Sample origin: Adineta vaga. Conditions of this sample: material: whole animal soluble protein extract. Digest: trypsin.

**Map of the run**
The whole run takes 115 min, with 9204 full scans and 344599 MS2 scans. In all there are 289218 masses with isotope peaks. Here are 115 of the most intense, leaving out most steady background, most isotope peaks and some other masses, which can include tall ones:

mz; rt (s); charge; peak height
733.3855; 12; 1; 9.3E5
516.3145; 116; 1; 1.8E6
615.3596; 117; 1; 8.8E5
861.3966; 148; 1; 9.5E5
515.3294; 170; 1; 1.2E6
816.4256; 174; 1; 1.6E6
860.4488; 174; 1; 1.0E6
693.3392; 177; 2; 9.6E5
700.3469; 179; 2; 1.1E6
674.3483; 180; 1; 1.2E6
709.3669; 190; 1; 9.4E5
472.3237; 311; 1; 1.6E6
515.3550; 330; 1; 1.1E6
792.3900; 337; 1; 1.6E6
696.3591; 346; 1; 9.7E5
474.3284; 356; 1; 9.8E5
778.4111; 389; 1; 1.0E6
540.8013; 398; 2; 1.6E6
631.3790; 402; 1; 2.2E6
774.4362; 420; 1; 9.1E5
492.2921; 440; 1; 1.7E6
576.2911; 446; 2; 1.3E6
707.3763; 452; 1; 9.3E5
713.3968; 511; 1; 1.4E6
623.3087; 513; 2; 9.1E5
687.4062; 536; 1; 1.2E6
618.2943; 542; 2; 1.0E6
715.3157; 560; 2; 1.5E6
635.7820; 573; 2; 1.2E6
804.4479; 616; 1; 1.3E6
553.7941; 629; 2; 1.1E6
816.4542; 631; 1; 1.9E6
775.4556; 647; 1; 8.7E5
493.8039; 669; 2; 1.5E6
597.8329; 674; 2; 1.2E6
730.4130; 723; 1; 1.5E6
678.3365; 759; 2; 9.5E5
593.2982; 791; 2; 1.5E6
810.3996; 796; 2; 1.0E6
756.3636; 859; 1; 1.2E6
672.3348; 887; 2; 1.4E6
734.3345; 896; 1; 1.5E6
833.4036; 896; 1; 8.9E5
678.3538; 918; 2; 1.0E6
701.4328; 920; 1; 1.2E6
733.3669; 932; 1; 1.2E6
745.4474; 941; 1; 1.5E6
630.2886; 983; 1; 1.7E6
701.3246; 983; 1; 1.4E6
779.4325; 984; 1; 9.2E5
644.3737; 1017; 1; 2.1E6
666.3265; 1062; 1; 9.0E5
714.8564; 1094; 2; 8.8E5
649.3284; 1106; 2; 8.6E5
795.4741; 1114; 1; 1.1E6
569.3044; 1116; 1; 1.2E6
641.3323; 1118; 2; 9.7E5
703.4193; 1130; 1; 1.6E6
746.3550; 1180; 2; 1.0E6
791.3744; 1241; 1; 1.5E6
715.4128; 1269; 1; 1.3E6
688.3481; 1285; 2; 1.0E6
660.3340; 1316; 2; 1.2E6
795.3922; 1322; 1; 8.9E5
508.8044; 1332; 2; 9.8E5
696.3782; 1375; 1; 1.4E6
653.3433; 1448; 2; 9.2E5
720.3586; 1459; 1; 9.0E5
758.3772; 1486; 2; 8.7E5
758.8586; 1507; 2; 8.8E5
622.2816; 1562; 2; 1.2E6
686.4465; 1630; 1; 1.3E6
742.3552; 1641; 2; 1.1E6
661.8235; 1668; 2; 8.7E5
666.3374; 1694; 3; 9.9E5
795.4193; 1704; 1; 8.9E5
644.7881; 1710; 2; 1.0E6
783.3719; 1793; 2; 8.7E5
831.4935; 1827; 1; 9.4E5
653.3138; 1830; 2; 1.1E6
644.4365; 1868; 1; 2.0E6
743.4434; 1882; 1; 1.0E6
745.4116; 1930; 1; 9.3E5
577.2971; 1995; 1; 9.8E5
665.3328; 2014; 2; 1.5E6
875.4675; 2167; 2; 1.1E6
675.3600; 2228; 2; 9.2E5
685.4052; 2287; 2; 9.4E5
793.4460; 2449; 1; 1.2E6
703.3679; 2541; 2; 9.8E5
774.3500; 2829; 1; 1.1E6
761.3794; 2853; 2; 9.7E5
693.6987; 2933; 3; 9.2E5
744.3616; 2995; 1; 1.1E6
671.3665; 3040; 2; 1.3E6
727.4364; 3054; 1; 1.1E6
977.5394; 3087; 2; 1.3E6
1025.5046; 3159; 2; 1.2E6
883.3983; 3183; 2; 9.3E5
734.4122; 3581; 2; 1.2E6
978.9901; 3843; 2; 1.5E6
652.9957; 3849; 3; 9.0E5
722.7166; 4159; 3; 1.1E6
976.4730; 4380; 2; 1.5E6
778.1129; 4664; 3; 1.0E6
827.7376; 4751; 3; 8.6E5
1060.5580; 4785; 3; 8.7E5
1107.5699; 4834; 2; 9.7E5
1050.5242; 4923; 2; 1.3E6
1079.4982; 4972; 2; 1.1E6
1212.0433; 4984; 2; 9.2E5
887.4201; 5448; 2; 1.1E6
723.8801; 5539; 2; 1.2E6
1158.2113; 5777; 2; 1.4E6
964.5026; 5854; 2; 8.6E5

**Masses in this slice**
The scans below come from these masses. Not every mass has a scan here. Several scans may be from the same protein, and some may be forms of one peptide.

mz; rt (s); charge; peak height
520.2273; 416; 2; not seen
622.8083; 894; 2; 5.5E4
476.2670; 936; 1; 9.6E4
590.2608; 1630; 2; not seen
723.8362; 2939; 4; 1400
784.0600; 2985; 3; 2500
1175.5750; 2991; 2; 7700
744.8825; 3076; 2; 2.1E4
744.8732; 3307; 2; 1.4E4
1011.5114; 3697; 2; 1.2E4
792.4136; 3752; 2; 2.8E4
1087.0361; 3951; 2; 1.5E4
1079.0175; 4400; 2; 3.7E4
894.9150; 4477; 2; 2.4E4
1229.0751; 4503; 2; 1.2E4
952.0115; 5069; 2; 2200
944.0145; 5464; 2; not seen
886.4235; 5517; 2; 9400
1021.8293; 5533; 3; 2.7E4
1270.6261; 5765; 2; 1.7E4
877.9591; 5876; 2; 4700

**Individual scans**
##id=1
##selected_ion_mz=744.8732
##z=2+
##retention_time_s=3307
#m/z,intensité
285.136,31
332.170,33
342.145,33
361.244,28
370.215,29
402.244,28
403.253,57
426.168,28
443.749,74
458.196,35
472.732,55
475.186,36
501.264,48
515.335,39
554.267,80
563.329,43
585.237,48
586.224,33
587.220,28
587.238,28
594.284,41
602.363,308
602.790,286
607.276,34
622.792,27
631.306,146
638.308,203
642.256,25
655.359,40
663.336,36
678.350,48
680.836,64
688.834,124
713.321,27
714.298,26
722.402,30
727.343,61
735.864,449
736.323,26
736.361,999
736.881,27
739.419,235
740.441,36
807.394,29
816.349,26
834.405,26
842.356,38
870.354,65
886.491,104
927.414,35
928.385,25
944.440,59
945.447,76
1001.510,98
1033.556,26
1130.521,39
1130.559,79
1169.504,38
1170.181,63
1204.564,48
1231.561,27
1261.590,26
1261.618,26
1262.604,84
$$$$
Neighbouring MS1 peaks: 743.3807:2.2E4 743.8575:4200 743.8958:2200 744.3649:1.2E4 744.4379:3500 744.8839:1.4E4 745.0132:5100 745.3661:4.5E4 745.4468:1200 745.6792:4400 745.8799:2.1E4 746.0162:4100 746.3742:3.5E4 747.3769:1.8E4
Proposed sequence: none found

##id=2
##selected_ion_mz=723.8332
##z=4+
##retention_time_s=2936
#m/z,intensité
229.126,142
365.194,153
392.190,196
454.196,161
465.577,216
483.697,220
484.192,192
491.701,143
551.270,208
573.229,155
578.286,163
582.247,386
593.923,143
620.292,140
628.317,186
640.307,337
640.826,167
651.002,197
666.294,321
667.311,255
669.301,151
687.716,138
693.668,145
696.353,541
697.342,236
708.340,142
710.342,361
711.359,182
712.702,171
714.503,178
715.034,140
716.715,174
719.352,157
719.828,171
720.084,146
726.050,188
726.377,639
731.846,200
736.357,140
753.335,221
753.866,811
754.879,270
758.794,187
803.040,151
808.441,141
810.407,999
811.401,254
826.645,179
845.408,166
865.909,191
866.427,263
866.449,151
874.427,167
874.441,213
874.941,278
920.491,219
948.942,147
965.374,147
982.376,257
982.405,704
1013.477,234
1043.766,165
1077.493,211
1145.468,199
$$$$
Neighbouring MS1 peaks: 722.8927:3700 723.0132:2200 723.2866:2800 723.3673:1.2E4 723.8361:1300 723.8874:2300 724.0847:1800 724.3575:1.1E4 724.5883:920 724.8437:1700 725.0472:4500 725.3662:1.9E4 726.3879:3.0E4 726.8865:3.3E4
Proposed sequence: HAVGWDSNDYQIDISTSHGVDEYKR (confidence 0.99)
Marked peaks:
y14^2+: 810.407
y13^2+: 753.866
b9: 982.405
y12^2+: 696.353
y5: 710.342
b6: 666.294
y15^2+ iso1: 874.941
y7: 866.427
y17^2+: 1013.477
b7: 753.335
y15^2+: 874.441
b5: 551.270
b10: 1145.468
y15-NH3^2+: 865.909
y4-NH3: 578.286
b10^2+: 573.229
b4: 365.194
b9-NH3: 965.374
b9^2+: 491.701

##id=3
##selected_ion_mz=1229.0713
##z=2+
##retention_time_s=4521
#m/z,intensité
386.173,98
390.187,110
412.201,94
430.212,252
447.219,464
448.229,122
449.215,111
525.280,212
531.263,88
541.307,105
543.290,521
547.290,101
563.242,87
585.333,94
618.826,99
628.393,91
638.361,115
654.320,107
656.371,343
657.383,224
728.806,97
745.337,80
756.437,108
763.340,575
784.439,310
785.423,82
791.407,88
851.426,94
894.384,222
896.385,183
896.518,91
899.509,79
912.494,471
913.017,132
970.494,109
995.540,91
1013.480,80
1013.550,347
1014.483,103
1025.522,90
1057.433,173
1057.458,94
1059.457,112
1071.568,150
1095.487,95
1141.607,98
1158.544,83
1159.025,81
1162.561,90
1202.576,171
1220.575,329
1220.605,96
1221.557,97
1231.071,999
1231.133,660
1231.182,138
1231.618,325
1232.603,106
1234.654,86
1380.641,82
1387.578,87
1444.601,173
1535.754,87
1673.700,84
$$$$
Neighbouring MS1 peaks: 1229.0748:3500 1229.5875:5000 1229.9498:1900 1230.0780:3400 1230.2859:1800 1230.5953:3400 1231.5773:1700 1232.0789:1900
Proposed sequence: not identified

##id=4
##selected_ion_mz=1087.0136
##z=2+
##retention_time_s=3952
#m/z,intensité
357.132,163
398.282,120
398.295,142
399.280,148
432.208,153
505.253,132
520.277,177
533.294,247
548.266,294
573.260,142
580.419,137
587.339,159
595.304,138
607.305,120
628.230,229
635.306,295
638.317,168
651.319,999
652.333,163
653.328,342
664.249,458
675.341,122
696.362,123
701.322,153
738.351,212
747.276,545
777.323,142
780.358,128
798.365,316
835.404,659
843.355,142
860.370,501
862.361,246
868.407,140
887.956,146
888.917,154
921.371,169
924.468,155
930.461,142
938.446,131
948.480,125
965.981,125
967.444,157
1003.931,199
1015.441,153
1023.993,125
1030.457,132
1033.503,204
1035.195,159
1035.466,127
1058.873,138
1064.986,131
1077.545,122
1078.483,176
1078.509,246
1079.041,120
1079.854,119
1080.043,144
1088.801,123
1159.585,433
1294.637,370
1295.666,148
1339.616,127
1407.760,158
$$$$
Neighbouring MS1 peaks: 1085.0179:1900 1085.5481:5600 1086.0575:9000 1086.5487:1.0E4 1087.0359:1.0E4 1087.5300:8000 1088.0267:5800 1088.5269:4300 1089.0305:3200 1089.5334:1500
Proposed sequence: EAALYSYTDPNLPSPPYM[+15.9949]K (confidence 0.90)
Marked peaks:
y5: 651.319
y7: 835.404
y10: 1159.585
b7: 798.365
b6: 635.306
p-NH3^2+: 1078.509
y6: 738.351
b7-H2O: 780.358
y8: 948.480

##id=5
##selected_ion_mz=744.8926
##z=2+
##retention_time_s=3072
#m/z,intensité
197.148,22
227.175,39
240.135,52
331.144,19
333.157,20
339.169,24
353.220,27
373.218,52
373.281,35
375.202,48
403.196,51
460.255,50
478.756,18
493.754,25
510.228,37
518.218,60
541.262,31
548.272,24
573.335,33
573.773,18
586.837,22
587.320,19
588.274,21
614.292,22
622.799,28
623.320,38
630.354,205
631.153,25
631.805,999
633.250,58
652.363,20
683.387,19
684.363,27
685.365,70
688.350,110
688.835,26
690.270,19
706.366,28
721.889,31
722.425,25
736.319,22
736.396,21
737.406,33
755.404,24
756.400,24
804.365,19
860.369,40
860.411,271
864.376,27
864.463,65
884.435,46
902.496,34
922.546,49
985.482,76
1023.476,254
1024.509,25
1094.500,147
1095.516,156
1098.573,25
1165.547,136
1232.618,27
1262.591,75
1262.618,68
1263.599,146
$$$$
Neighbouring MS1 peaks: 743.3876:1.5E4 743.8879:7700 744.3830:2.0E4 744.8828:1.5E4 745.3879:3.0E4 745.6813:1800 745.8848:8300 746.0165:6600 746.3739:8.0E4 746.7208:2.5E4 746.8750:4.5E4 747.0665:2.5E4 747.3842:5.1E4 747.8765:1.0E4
Proposed sequence: LIPAAYDDGISTPR (confidence 0.99)
Marked peaks:
y12^2+: 631.805
y8: 860.411
y9: 1023.476
y6: 630.354
y10: 1094.500
y11: 1165.547
y13^2+: 688.350
y12: 1262.591
int PAAYDD: 633.250
int PAA: 240.135
y3: 373.218
int PAAY: 403.196
y4: 460.255
b2: 227.175
y5: 573.335
y12-H2O^2+: 622.799
int IPAA: 353.220

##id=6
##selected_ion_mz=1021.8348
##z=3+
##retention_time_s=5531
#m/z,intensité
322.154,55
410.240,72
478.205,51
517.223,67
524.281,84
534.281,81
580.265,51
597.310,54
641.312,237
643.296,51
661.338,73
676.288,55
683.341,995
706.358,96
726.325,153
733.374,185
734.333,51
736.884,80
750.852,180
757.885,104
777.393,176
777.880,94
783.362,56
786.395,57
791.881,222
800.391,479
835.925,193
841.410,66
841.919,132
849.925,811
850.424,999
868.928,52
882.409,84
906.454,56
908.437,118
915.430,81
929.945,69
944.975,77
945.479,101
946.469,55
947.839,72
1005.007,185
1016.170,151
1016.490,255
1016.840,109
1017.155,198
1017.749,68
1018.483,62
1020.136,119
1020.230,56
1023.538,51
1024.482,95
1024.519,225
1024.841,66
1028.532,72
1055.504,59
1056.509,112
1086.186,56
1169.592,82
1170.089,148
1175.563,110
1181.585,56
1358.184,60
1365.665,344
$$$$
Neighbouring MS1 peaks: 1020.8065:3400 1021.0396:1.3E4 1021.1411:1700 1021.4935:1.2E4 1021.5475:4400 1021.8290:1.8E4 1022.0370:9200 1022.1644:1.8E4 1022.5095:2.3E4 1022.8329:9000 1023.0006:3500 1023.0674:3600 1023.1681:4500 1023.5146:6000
Proposed sequence: WYQTFGVGHVPNNVIPNVFM[+15.9949]AAAMDLR (confidence 0.45); alternatively WYQTFGVGHVPNNVIPNVFMAAAM[+15.9949]DLR (confidence 0.15)
Marked peaks for the first candidate:
b14^2+: 800.391
b14-NH3^2+: 791.881
b13^2+: 750.852
b5: 726.325
p-NH3^3+: 1016.170
y22^2+ iso1: 1170.089
b10: 1175.563
y17^2+ iso1: 945.479
b7: 882.409
y22^2+: 1169.592
y17^2+: 944.975
a2: 322.154
b3: 478.205

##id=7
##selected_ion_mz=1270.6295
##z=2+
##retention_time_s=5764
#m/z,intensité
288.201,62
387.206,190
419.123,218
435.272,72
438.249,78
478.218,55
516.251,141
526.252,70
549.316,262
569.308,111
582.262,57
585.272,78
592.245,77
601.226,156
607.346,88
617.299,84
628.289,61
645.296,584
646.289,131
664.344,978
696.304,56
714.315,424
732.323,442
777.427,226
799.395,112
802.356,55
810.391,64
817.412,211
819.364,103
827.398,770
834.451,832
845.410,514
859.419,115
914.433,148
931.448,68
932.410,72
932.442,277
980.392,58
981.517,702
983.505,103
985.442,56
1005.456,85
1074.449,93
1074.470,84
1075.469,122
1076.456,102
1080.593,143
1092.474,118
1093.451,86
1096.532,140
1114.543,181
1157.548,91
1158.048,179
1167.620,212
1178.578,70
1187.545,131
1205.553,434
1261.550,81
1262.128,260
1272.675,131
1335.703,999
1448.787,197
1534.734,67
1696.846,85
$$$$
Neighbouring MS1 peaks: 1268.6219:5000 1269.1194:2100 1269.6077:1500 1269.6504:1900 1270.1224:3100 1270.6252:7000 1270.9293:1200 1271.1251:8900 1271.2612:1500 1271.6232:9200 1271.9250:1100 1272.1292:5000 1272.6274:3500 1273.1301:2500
Proposed sequence: LLC[+57.0215]EESISC[+57.0215]LPASVFGIDNFIR (confidence 0.99)
Marked peaks:
y12: 1335.703
y5: 664.344
y7: 834.451
b7-H2O: 827.398
y8: 981.517
b5: 645.296
b7: 845.410
b6: 732.323
b10: 1205.553
b6-H2O: 714.315
b8: 932.442
y4: 549.316
p-NH3^2+: 1262.128
y6: 777.427
int C[+57.0215]EE: 419.123
y10: 1167.620
y7-NH3: 817.412
y13: 1448.787
b3: 387.206
y20^2+ iso1: 1158.048
b8-H2O: 914.433
y9: 1080.593
b4: 516.251
b10-H2O: 1187.545
b9: 1092.474
y20^2+: 1157.548
a5: 617.299
b9-H2O: 1074.470
y3: 435.272
y2: 288.201

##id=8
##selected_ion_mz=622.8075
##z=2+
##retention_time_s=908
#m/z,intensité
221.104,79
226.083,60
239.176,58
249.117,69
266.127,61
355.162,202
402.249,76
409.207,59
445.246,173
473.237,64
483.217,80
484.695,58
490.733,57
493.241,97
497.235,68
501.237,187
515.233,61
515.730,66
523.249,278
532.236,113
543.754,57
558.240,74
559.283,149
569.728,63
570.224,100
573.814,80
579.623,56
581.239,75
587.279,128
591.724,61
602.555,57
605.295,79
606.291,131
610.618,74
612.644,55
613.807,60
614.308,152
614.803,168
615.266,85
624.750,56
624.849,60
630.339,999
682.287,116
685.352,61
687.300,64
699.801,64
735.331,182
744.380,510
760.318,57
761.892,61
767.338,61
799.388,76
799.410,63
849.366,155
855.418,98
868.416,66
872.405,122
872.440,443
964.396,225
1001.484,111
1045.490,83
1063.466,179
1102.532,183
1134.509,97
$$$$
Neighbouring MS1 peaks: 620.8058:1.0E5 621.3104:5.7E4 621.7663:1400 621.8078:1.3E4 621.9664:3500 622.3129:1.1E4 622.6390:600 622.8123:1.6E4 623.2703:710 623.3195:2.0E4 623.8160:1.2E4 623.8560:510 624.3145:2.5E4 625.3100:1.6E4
Proposed sequence: AATEQNPMVQR (confidence 0.99)
Marked peaks:
y5: 630.339
y6: 744.380
y7: 872.440
b4-H2O: 355.162
b5: 501.237
y9: 1102.532
a6: 587.279
y8: 1001.484
y7-NH3: 855.418
b6: 615.266
b5-H2O: 483.217
y3: 402.249
a5: 473.237
p-H2O^2+: 613.807

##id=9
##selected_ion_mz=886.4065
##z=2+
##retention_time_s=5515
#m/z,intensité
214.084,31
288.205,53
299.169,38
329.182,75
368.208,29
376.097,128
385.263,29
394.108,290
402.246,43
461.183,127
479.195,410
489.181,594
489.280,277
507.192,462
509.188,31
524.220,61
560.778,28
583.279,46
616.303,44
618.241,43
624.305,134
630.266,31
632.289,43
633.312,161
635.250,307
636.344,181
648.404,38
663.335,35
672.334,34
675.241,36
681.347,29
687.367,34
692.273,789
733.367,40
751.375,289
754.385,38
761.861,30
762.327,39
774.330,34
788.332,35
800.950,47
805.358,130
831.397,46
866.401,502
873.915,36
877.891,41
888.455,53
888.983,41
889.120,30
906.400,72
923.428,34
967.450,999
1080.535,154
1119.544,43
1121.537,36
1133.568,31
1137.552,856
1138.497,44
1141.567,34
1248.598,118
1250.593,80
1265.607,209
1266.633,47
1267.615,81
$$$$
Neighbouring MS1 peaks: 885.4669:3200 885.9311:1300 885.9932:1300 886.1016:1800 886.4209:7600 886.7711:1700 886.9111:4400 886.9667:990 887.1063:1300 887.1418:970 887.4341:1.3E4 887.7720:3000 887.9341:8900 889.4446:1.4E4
Proposed sequence: C[+39.9949]YSIQGLTDDFSNLR (confidence 0.70)
Marked peaks:
y8: 967.450
y10: 1137.552
b6: 692.273
b4-H2O: 489.181
y7: 866.401
b4: 507.192
a4: 479.195
b5: 635.250
b3: 394.108
y6: 751.375
y4: 489.280
y11: 1265.607
y5: 636.344
y11^2+: 633.312
y9: 1080.535
y11-H2O^2+: 624.305
b7: 805.358
b3-H2O: 376.097
y11-NH3: 1248.598
int SIQ: 329.182
b8: 906.400
y2: 288.205
y10-H2O: 1119.544
y3: 402.246
p-NH3^2+: 877.891
y13^2+: 733.367
b6-NH3: 675.241
b7-NH3: 788.332
y12-NH3^2+: 681.347

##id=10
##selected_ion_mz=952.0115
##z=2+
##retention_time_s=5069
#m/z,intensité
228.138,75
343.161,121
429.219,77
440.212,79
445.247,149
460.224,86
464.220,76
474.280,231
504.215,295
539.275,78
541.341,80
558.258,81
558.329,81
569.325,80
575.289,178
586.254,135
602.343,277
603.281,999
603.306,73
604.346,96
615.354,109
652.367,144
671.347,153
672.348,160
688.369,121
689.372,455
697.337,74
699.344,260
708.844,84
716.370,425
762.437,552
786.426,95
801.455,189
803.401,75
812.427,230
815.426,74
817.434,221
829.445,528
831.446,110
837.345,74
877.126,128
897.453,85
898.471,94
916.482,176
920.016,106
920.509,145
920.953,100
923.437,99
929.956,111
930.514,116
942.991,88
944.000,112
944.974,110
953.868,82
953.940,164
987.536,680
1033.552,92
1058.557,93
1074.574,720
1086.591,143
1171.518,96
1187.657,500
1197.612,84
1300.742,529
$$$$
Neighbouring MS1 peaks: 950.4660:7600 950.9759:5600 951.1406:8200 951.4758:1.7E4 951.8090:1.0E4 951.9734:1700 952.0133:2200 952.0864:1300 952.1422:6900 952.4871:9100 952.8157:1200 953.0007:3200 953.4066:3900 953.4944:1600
Proposed sequence: no confident match

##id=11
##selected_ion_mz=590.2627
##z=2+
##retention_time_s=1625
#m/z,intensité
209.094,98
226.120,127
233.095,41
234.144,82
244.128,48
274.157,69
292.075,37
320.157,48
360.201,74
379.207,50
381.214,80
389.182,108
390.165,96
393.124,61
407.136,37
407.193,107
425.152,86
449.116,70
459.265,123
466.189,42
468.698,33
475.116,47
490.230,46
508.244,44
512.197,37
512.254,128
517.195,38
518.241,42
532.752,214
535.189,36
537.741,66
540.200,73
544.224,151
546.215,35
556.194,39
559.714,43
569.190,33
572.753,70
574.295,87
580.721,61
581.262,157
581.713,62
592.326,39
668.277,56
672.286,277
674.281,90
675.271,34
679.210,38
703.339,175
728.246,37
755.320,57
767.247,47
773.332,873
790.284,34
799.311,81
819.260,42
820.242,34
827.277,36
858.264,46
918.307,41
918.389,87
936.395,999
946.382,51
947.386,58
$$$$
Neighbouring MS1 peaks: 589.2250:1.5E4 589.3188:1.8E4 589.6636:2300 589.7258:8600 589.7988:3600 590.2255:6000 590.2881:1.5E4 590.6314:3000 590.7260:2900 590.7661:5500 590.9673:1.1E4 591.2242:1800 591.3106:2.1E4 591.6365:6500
Proposed sequence: DKYSC[+71.0371]MFSK (confidence 0.75)
Marked peaks:
y7: 936.395
y6: 773.332
y8^2+: 532.752
p-H2O^2+: 581.262
y4: 512.254
b2-H2O: 226.120
b3-H2O: 389.182
b3: 407.193
b3-NH3: 390.165
y7-H2O: 918.389
int YSC[+71.0371]: 425.152
y2: 234.144
b6: 799.311
y3: 381.214
int SC[+71.0371]M: 393.124
b7 iso1: 947.386
y6-H2O: 755.320
b5: 668.277
b7: 946.382
b2: 244.128
int YSC[+71.0371]-H2O: 407.136
y7^2+: 468.698

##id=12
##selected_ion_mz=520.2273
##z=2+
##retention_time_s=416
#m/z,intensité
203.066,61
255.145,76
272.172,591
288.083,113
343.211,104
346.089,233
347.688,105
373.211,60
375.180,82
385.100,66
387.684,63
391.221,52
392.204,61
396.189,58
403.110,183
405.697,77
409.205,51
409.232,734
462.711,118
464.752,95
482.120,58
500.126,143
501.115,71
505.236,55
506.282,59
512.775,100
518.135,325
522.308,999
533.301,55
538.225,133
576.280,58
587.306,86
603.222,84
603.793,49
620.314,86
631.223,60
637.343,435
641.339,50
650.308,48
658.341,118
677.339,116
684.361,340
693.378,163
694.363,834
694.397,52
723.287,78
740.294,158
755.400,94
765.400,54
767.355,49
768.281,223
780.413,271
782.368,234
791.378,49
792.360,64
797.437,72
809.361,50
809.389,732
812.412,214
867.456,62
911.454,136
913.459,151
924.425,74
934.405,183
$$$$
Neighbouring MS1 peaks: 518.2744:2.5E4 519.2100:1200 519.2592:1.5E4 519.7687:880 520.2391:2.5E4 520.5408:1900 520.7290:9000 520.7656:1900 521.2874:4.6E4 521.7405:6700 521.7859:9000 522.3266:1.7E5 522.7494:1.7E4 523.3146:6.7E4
Proposed sequence: DDDGN[+0.9840]IHPR (confidence 0.99)
Marked peaks:
y6: 694.363
y3: 409.232
y7: 809.389
y2: 272.172
y5: 637.343
b5: 518.135
b3: 346.089
b7: 768.281
b4: 403.110
b5-H2O: 500.126
y8^2+: 462.711
y6-NH3: 677.339
int DDG: 288.083
y6^2+: 347.688
y5-NH3: 620.314
y2-NH3: 255.145
y8: 924.425
b5-NH3: 501.115
b4-H2O: 385.100
y7-NH3: 792.360
a2: 203.066
y3-NH3: 392.204
b6: 631.223
y7-H2O^2+: 396.189
y3-H2O: 391.221
y7-H2O: 791.378

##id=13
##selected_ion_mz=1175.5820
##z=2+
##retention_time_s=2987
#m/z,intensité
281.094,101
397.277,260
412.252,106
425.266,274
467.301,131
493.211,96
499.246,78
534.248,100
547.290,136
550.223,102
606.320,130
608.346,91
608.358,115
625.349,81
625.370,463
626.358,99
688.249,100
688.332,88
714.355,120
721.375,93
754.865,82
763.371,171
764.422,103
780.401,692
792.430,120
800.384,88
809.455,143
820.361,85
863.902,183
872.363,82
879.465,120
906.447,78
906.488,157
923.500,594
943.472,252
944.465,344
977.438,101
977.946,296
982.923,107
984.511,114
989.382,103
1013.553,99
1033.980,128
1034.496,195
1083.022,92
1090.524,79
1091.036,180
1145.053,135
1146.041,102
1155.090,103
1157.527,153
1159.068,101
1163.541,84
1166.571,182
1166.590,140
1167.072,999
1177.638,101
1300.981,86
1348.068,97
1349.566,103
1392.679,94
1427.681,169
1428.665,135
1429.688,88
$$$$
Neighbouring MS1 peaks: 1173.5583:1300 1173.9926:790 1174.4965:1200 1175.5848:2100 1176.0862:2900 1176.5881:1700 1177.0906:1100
Proposed sequence: AVLINNPSNPC[+57.0215]GAVYPEEHLR (confidence 0.90)
Marked peaks:
p-NH3^2+: 1167.072
y6: 780.401
b9: 923.500
b6: 625.370
y3: 425.266
b4: 397.277
y7: 943.472
p-H2O^2+: 1166.571
y6-NH3: 763.371
y12: 1427.681
b8: 809.455
y18^2+: 1033.980
b8-NH3: 792.430
y17^2+: 977.438
b6-NH3: 608.346
b11-NH3: 1163.541
y19^2+: 1090.524

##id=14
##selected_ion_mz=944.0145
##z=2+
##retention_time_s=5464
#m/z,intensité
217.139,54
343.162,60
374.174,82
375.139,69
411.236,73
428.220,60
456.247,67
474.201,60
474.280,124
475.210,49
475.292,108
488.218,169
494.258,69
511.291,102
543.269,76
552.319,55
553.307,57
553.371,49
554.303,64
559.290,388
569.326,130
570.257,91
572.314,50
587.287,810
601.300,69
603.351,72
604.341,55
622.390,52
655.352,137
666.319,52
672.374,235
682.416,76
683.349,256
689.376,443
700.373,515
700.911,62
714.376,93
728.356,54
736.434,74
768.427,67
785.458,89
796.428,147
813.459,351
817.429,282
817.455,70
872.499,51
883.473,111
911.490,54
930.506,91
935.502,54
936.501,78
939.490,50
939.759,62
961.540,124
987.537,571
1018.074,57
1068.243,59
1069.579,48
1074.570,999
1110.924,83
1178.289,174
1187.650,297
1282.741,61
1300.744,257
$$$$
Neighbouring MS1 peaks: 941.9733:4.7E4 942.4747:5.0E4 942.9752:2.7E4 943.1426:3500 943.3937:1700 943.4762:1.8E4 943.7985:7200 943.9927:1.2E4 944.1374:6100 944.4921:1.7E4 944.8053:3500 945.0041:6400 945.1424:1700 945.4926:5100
Proposed sequence: LMENVLLSGIQAQW[+15.9949]LR (confidence 0.40)
Marked peaks:
y9: 1074.570
b5: 587.287
y8: 987.537
b6: 700.373
y5: 689.376
a5: 559.290
b7: 813.459
y10: 1187.650
y6: 817.429
y11: 1300.744
b6-NH3: 683.349
a6: 672.374
b4: 488.218
b7-NH3: 796.428
b8-NH3: 883.473
b5-NH3: 570.257
y7: 930.506
a7: 785.458
b3: 374.174
y4-NH3: 601.300
int ENVL: 456.247
y11-H2O: 1282.741
int ENV: 343.162
int MENV: 474.201
p-NH3^2+: 935.502
a2: 217.139
b9-H2O: 939.490

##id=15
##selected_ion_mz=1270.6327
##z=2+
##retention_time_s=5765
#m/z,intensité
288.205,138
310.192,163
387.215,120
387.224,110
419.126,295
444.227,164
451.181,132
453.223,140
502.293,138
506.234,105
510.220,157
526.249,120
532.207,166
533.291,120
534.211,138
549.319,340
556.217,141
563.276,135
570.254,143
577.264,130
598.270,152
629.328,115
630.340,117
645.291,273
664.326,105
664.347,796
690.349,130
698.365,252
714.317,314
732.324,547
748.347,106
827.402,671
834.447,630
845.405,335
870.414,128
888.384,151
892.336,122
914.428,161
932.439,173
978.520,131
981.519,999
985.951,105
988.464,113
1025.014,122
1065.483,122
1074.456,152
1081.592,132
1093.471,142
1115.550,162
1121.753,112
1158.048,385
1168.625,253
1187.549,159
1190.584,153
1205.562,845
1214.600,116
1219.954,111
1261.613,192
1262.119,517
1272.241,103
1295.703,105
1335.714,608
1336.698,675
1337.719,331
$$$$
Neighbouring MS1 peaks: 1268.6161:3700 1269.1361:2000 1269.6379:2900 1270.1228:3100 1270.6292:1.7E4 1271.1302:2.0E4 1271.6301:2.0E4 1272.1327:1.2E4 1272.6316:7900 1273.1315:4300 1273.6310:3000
Same precursor as scan 7 and at about the same time. Shared peaks include that scan's b8, b10, y2, y4, y5, y7, y8 and y12.
Proposed sequence: LLC[+57.0215]EESISC[+57.0215]LPASVFGIDNFIR (confidence 0.90)
Marked peaks:
y8: 981.519
b10: 1205.562
y5: 664.347
b7-H2O: 827.402
y7: 834.447
y12: 1335.714
b6: 732.324
p-NH3^2+: 1262.119
y4: 549.319
b7: 845.405
b6-H2O: 714.317
int C[+57.0215]EE: 419.126
b5: 645.291
p-H2O^2+: 1261.613
b8: 932.439
int LC[+57.0215]EE: 532.207
b8-H2O: 914.428
b10-H2O: 1187.549
b9-H2O: 1074.456
y2: 288.205

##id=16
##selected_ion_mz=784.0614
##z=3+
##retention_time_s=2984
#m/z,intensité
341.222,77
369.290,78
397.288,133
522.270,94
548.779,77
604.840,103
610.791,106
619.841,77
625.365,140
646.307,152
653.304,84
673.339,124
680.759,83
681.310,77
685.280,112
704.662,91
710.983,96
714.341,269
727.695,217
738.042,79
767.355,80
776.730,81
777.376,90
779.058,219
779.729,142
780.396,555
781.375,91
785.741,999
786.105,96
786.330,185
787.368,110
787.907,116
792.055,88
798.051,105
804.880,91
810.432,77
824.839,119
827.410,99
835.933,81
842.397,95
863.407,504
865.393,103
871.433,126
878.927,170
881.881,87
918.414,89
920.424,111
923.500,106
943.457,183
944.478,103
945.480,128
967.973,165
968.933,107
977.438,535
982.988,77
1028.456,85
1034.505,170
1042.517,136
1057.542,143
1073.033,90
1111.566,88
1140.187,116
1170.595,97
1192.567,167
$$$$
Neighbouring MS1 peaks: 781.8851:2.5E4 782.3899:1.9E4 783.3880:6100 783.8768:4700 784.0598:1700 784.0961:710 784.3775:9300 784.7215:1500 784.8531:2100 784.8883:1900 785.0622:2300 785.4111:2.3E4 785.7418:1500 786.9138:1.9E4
Same neutral mass as scan 13, at another charge and at about the same time. Recurring here: that scan's b4, b6, b9, y6, y7 and y17^2+.
Proposed sequence: AVLINNPSNPC[+57.0215]GAVYPEEHLR (confidence 0.90)
Marked peaks:
y6: 780.396
y17^2+: 977.438
y15^2+: 863.407
y12^2+: 714.341
y7: 943.457
b6: 625.365
y8: 1042.517
b4: 397.288
y16^2+: 920.424
y17-NH3^2+: 968.933
b9: 923.500
y10: 1170.595
y9-NH3^2+: 548.779

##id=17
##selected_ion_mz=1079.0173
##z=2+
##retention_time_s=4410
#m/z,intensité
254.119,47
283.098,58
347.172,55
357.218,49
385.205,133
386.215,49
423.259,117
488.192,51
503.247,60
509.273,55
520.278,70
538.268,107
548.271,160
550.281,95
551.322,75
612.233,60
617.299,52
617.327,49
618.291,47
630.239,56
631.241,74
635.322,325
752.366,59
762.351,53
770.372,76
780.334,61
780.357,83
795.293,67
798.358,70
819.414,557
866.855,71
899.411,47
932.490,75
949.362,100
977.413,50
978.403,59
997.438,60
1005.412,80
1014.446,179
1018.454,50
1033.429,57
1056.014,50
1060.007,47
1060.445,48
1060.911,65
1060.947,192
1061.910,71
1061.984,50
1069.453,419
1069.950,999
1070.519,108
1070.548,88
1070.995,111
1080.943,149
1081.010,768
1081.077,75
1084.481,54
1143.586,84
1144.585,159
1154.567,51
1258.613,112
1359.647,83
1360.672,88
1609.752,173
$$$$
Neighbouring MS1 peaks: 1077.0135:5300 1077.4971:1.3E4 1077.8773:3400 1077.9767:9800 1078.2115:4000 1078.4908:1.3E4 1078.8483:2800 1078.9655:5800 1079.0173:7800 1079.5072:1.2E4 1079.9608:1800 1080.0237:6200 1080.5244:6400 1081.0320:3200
Relative to scan 4, this peptide measures about 15.99 Da lighter. The peaks in common include scan 4's b7. Shifted by that mass: that scan's y5 to 635.322, y7 to 819.414, y8 to 932.490, y10 to 1143.586.
Proposed sequence: EAALYSYTDPNLPSPPYMK (confidence 0.99)
Marked peaks:
y7: 819.414
y5: 635.322
b9: 1014.446
y14: 1609.752
b5: 548.271
b4: 385.205
y11: 1258.613
y4: 538.268
y10: 1143.586
b7-H2O: 780.357
y12: 1359.647
a7: 770.372
y8: 932.490
b7: 798.358
a5: 520.278
int PNLPS: 509.273
b6-H2O: 617.299
y5-NH3: 618.291
b8: 899.411

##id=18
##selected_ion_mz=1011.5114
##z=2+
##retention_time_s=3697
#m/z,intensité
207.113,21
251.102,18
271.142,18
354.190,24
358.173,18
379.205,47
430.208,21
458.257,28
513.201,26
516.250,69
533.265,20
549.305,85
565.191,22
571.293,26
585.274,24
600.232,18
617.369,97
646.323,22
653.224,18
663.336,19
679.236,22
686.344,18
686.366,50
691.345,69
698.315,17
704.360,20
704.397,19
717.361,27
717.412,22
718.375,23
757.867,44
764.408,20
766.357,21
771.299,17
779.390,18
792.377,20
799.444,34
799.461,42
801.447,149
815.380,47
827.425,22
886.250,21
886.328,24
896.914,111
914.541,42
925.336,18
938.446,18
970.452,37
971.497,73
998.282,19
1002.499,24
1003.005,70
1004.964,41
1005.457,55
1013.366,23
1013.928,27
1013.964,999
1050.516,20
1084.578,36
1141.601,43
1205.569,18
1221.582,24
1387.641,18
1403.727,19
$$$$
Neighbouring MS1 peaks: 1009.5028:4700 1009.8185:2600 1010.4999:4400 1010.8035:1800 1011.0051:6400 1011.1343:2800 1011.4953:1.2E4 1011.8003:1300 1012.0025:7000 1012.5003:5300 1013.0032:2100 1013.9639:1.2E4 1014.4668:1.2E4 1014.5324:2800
Proposed sequence: QAAVYSATDSNLPSPPYLK (confidence 0.90)
Marked peaks:
y7: 801.447
y5: 617.369
y10-H2O^2+: 549.305
p-NH3^2+: 1003.005
b7: 691.345
b5-NH3: 516.250
y8: 914.541
b12: 1221.582
p-H2O^2+: 1002.499
y6: 704.397
b3: 271.142
b14-H2O: 1387.641

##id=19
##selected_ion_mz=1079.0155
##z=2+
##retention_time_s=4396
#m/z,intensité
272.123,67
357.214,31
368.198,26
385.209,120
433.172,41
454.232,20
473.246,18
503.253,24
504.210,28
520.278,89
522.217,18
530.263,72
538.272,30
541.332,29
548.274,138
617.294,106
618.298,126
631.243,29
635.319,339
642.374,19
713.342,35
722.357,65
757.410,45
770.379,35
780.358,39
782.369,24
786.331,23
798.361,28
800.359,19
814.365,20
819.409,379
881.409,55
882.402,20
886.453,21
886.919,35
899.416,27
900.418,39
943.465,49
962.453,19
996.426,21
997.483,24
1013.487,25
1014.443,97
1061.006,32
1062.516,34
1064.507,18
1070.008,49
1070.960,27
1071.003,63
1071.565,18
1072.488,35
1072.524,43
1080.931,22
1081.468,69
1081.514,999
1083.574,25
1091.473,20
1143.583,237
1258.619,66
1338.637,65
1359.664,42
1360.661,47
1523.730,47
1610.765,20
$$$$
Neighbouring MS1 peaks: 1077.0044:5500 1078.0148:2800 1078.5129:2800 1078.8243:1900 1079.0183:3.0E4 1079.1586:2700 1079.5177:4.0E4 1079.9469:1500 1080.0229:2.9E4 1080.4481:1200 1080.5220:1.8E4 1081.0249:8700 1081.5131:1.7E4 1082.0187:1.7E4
The same precursor as scan 17 and at about the same time. Recurring here: scan 17's b8, b9, y4, y5, y7, y10, y11 and y12.
Proposed sequence: EAALYSYTDPNLPSPPYMK (confidence 0.99)
Marked peaks:
y7: 819.409
y5: 635.319
y10: 1143.583
b5: 548.274
y5-NH3: 618.298
b4: 385.209
b6-H2O: 617.294
b9: 1014.443
a5: 520.278
b5-H2O: 530.263
b3: 272.123
y11: 1258.619
y6: 722.357
b12: 1338.637
b8-H2O: 881.409
p-H2O^2+: 1070.008
y16^2+: 943.465
y12 iso1: 1360.661
y12: 1359.664
b7-H2O: 780.358
a7: 770.379
y15^2+: 886.919
a4: 357.214
y4: 538.272
b7: 798.361
b8: 899.416
b9-H2O: 996.426

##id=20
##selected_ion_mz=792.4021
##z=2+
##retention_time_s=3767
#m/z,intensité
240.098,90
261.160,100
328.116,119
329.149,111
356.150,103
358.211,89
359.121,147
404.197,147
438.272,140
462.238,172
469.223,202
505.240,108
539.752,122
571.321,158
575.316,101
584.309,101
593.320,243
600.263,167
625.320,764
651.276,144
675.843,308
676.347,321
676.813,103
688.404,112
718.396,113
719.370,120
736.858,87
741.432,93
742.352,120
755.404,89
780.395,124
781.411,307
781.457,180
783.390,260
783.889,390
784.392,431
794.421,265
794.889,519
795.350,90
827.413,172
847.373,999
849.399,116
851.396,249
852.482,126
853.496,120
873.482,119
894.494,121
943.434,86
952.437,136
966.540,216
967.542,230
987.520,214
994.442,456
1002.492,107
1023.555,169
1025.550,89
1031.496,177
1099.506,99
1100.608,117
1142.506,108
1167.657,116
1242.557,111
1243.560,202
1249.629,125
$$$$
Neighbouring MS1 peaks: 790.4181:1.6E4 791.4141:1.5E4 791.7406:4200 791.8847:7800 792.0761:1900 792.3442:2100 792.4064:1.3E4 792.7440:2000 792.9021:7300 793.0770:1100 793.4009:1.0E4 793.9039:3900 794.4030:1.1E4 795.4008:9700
Proposed sequence: not identified

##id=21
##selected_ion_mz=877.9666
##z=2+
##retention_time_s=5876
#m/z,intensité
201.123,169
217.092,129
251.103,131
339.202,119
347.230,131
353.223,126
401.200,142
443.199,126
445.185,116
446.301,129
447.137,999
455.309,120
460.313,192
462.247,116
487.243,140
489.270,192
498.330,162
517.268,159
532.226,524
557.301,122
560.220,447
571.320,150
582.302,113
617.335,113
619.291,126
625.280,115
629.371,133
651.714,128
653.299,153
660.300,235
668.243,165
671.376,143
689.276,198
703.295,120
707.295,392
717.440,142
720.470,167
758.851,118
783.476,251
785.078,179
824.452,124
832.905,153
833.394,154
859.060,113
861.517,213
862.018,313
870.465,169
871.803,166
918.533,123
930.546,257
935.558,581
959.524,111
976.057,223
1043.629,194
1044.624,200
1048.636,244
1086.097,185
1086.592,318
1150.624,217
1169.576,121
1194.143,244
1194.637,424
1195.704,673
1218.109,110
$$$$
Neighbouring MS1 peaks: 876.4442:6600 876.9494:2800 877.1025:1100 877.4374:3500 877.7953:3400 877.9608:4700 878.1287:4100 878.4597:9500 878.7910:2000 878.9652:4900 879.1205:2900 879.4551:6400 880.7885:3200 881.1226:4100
Proposed sequence: TDDDIFINTFLLLSK (confidence 0.99)
Marked peaks:
b4: 447.137
y10: 1195.704
y8: 935.558
a5: 532.226
b5: 560.220
b6: 707.295
y9: 1048.636
b6-H2O: 689.276
y4: 460.313
int DIFI: 489.270
y6: 720.470
y3: 347.230
y8-NH3: 918.533

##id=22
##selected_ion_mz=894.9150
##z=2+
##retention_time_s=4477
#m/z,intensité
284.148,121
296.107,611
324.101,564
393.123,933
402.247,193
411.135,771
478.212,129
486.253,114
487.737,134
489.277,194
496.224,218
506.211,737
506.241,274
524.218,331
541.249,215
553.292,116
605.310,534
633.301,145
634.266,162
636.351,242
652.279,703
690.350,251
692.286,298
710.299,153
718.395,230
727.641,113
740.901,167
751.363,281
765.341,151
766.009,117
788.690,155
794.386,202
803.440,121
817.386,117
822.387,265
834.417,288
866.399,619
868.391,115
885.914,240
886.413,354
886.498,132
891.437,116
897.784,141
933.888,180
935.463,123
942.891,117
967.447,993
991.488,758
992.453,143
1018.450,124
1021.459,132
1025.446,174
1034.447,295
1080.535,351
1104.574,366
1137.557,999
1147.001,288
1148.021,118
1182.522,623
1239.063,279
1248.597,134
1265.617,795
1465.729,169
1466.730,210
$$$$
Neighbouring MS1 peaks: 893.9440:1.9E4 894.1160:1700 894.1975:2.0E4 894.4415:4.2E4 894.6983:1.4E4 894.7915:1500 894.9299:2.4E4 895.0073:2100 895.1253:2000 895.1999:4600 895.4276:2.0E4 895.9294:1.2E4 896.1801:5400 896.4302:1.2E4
Proposed sequence: C[+57.0215]YSIQGLTDDFSNLR (confidence 0.99)
Marked peaks:
y10: 1137.557
y8: 967.447
b3-H2O: 393.123
y11: 1265.617
b3: 411.135
b4-H2O: 506.211
b5: 652.279
y7: 866.399
a2: 296.107
b2: 324.101
p-NH3^2+: 886.413
y9: 1080.535
b4: 524.218
y6: 751.363
b7: 822.387
y5: 636.351
p-H2O^2+: 885.914
a4: 496.224
y13 iso1: 1466.730
a7: 794.386
y4: 489.277
y3: 402.247
y13: 1465.729
b5-H2O: 634.266
y11^2+: 633.301
y11-NH3: 1248.597

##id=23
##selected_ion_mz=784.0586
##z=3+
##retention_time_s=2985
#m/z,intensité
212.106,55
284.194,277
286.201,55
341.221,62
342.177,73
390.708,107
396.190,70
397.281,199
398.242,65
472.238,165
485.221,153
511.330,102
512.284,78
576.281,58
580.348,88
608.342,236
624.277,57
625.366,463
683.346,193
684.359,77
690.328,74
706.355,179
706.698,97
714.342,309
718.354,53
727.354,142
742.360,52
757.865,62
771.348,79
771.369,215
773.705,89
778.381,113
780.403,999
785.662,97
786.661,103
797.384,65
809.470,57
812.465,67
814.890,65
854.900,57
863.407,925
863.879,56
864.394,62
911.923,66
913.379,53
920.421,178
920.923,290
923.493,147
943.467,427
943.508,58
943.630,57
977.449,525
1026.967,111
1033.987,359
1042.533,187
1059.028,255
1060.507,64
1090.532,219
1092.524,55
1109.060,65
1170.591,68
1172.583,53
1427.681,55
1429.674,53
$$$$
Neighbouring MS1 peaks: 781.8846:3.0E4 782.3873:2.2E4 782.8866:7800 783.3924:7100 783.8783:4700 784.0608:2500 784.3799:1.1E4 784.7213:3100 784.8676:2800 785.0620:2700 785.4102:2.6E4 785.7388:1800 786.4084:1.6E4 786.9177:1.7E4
The same neutral mass as scan 13, at another charge and at about the same time. Recurring here: scan 13's b6, b9, y6, y7, y12, y17^2+, y18^2+ and y19^2+.
Proposed sequence: AVLINNPSNPC[+57.0215]GAVYPEEHLR (confidence 0.99)
Marked peaks:
y6: 780.403
y15^2+: 863.407
y17^2+: 977.449
b6: 625.366
y7: 943.467
y18^2+: 1033.987
y12^2+: 714.342
y16^2+ iso1: 920.923
b3: 284.194
b6-NH3: 608.342
y19^2+: 1090.532
y13^2+: 771.369
b4: 397.281
y5: 683.346
y8: 1042.533
y16^2+: 920.421
y7^2+: 472.238
int PC[+57.0215]GAV: 485.221
b9: 923.493
y19^3+: 727.354
p-NH3^3+: 778.381
y6^2+: 390.708
b5: 511.330
y5^2+: 342.177
int PSNP: 396.190
y10: 1170.591
y16-NH3^2+: 911.923
y14^2+: 814.890
int LIN: 341.221
y15-NH3^2+: 854.900
y12: 1427.681

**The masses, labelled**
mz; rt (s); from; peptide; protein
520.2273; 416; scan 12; DDDGN[+0.9840]IHPR; Sialate O-acetylesterase domain-containing protein (A0A813X1G9)
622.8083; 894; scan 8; AATEQNPMVQR; Uncharacterized protein (A0A815U0H0)
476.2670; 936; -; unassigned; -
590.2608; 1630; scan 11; DKYSC[+71.0371]MFSK (uncertain); Sialate O-acetylesterase domain-containing protein (A0A813X1G9), if the peptide is right
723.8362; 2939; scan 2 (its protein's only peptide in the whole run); HAVGWDSNDYQIDISTSHGVDEYKR; Uncharacterized protein (A0A814IPR2) (rests on one peptide)
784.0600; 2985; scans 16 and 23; AVLINNPSNPC[+57.0215]GAVYPEEHLR; Tyrosine aminotransferase (A0A815IAR1)
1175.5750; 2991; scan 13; AVLINNPSNPC[+57.0215]GAVYPEEHLR; Tyrosine aminotransferase (A0A815IAR1)
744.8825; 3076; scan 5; LIPAAYDDGISTPR; Uncharacterized protein (A0A813ZU16)
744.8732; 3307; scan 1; unassigned; -
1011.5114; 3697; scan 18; QAAVYSATDSNLPSPPYLK; Sialate O-acetylesterase domain-containing protein (A0A813X1G9)
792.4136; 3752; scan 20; unassigned; -
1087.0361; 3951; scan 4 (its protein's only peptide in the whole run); EAALYSYTDPNLPSPPYM[+15.9949]K; Sialate O-acetylesterase (A0A815UEN7) (rests on one peptide)
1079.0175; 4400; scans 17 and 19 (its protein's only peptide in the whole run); EAALYSYTDPNLPSPPYMK; Sialate O-acetylesterase (A0A815UEN7) (rests on one peptide)
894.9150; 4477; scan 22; C[+57.0215]YSIQGLTDDFSNLR; Uncharacterized protein (A0A815U0H0)
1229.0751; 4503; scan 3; unassigned; -
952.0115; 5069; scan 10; unassigned; -
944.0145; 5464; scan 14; LMENVLLSGIQAQW[+15.9949]LR (only a guess); Uncharacterized protein (A0A813ZU16), if the peptide is right
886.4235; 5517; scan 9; C[+39.9949]YSIQGLTDDFSNLR (uncertain); Uncharacterized protein (A0A815U0H0), if the peptide is right
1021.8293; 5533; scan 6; WYQTFGVGHVPNNVIPNVFM[+15.9949]AAAMDLR (only a guess); Sialate O-acetylesterase domain-containing protein (A0A813X1G9), if the peptide is right
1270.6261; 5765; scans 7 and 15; LLC[+57.0215]EESISC[+57.0215]LPASVFGIDNFIR; Tyrosine aminotransferase (A0A815IAR1)
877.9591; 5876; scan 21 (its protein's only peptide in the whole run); TDDDIFINTFLLLSK; Hexosyltransferase (A0A818ZMC8) (rests on one peptide)

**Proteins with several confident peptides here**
- Scans 7, 13, 15, 16 and 23: 2 peptides of Tyrosine aminotransferase (XAT740_LOCUS32152, A0A815IAR1, Adineta ricciae). These scans cover residues 184-204 and 369-390 of its 419 residues.
- Scans 8 and 22: 2 peptides of Uncharacterized protein (EDS130_LOCUS43137, A0A815U0H0, Adineta ricciae). These scans cover residues 14-24 and 48-62 of its 278 residues. Scan 9 may belong here too.
- Scans 12 and 18: 2 peptides of Sialate O-acetylesterase domain-containing protein (EDS130_LOCUS7688, A0A813X1G9, Adineta ricciae). These scans cover residues 372-380 and 497-515 of its 517 residues. Scans 6 and 11 may belong here too.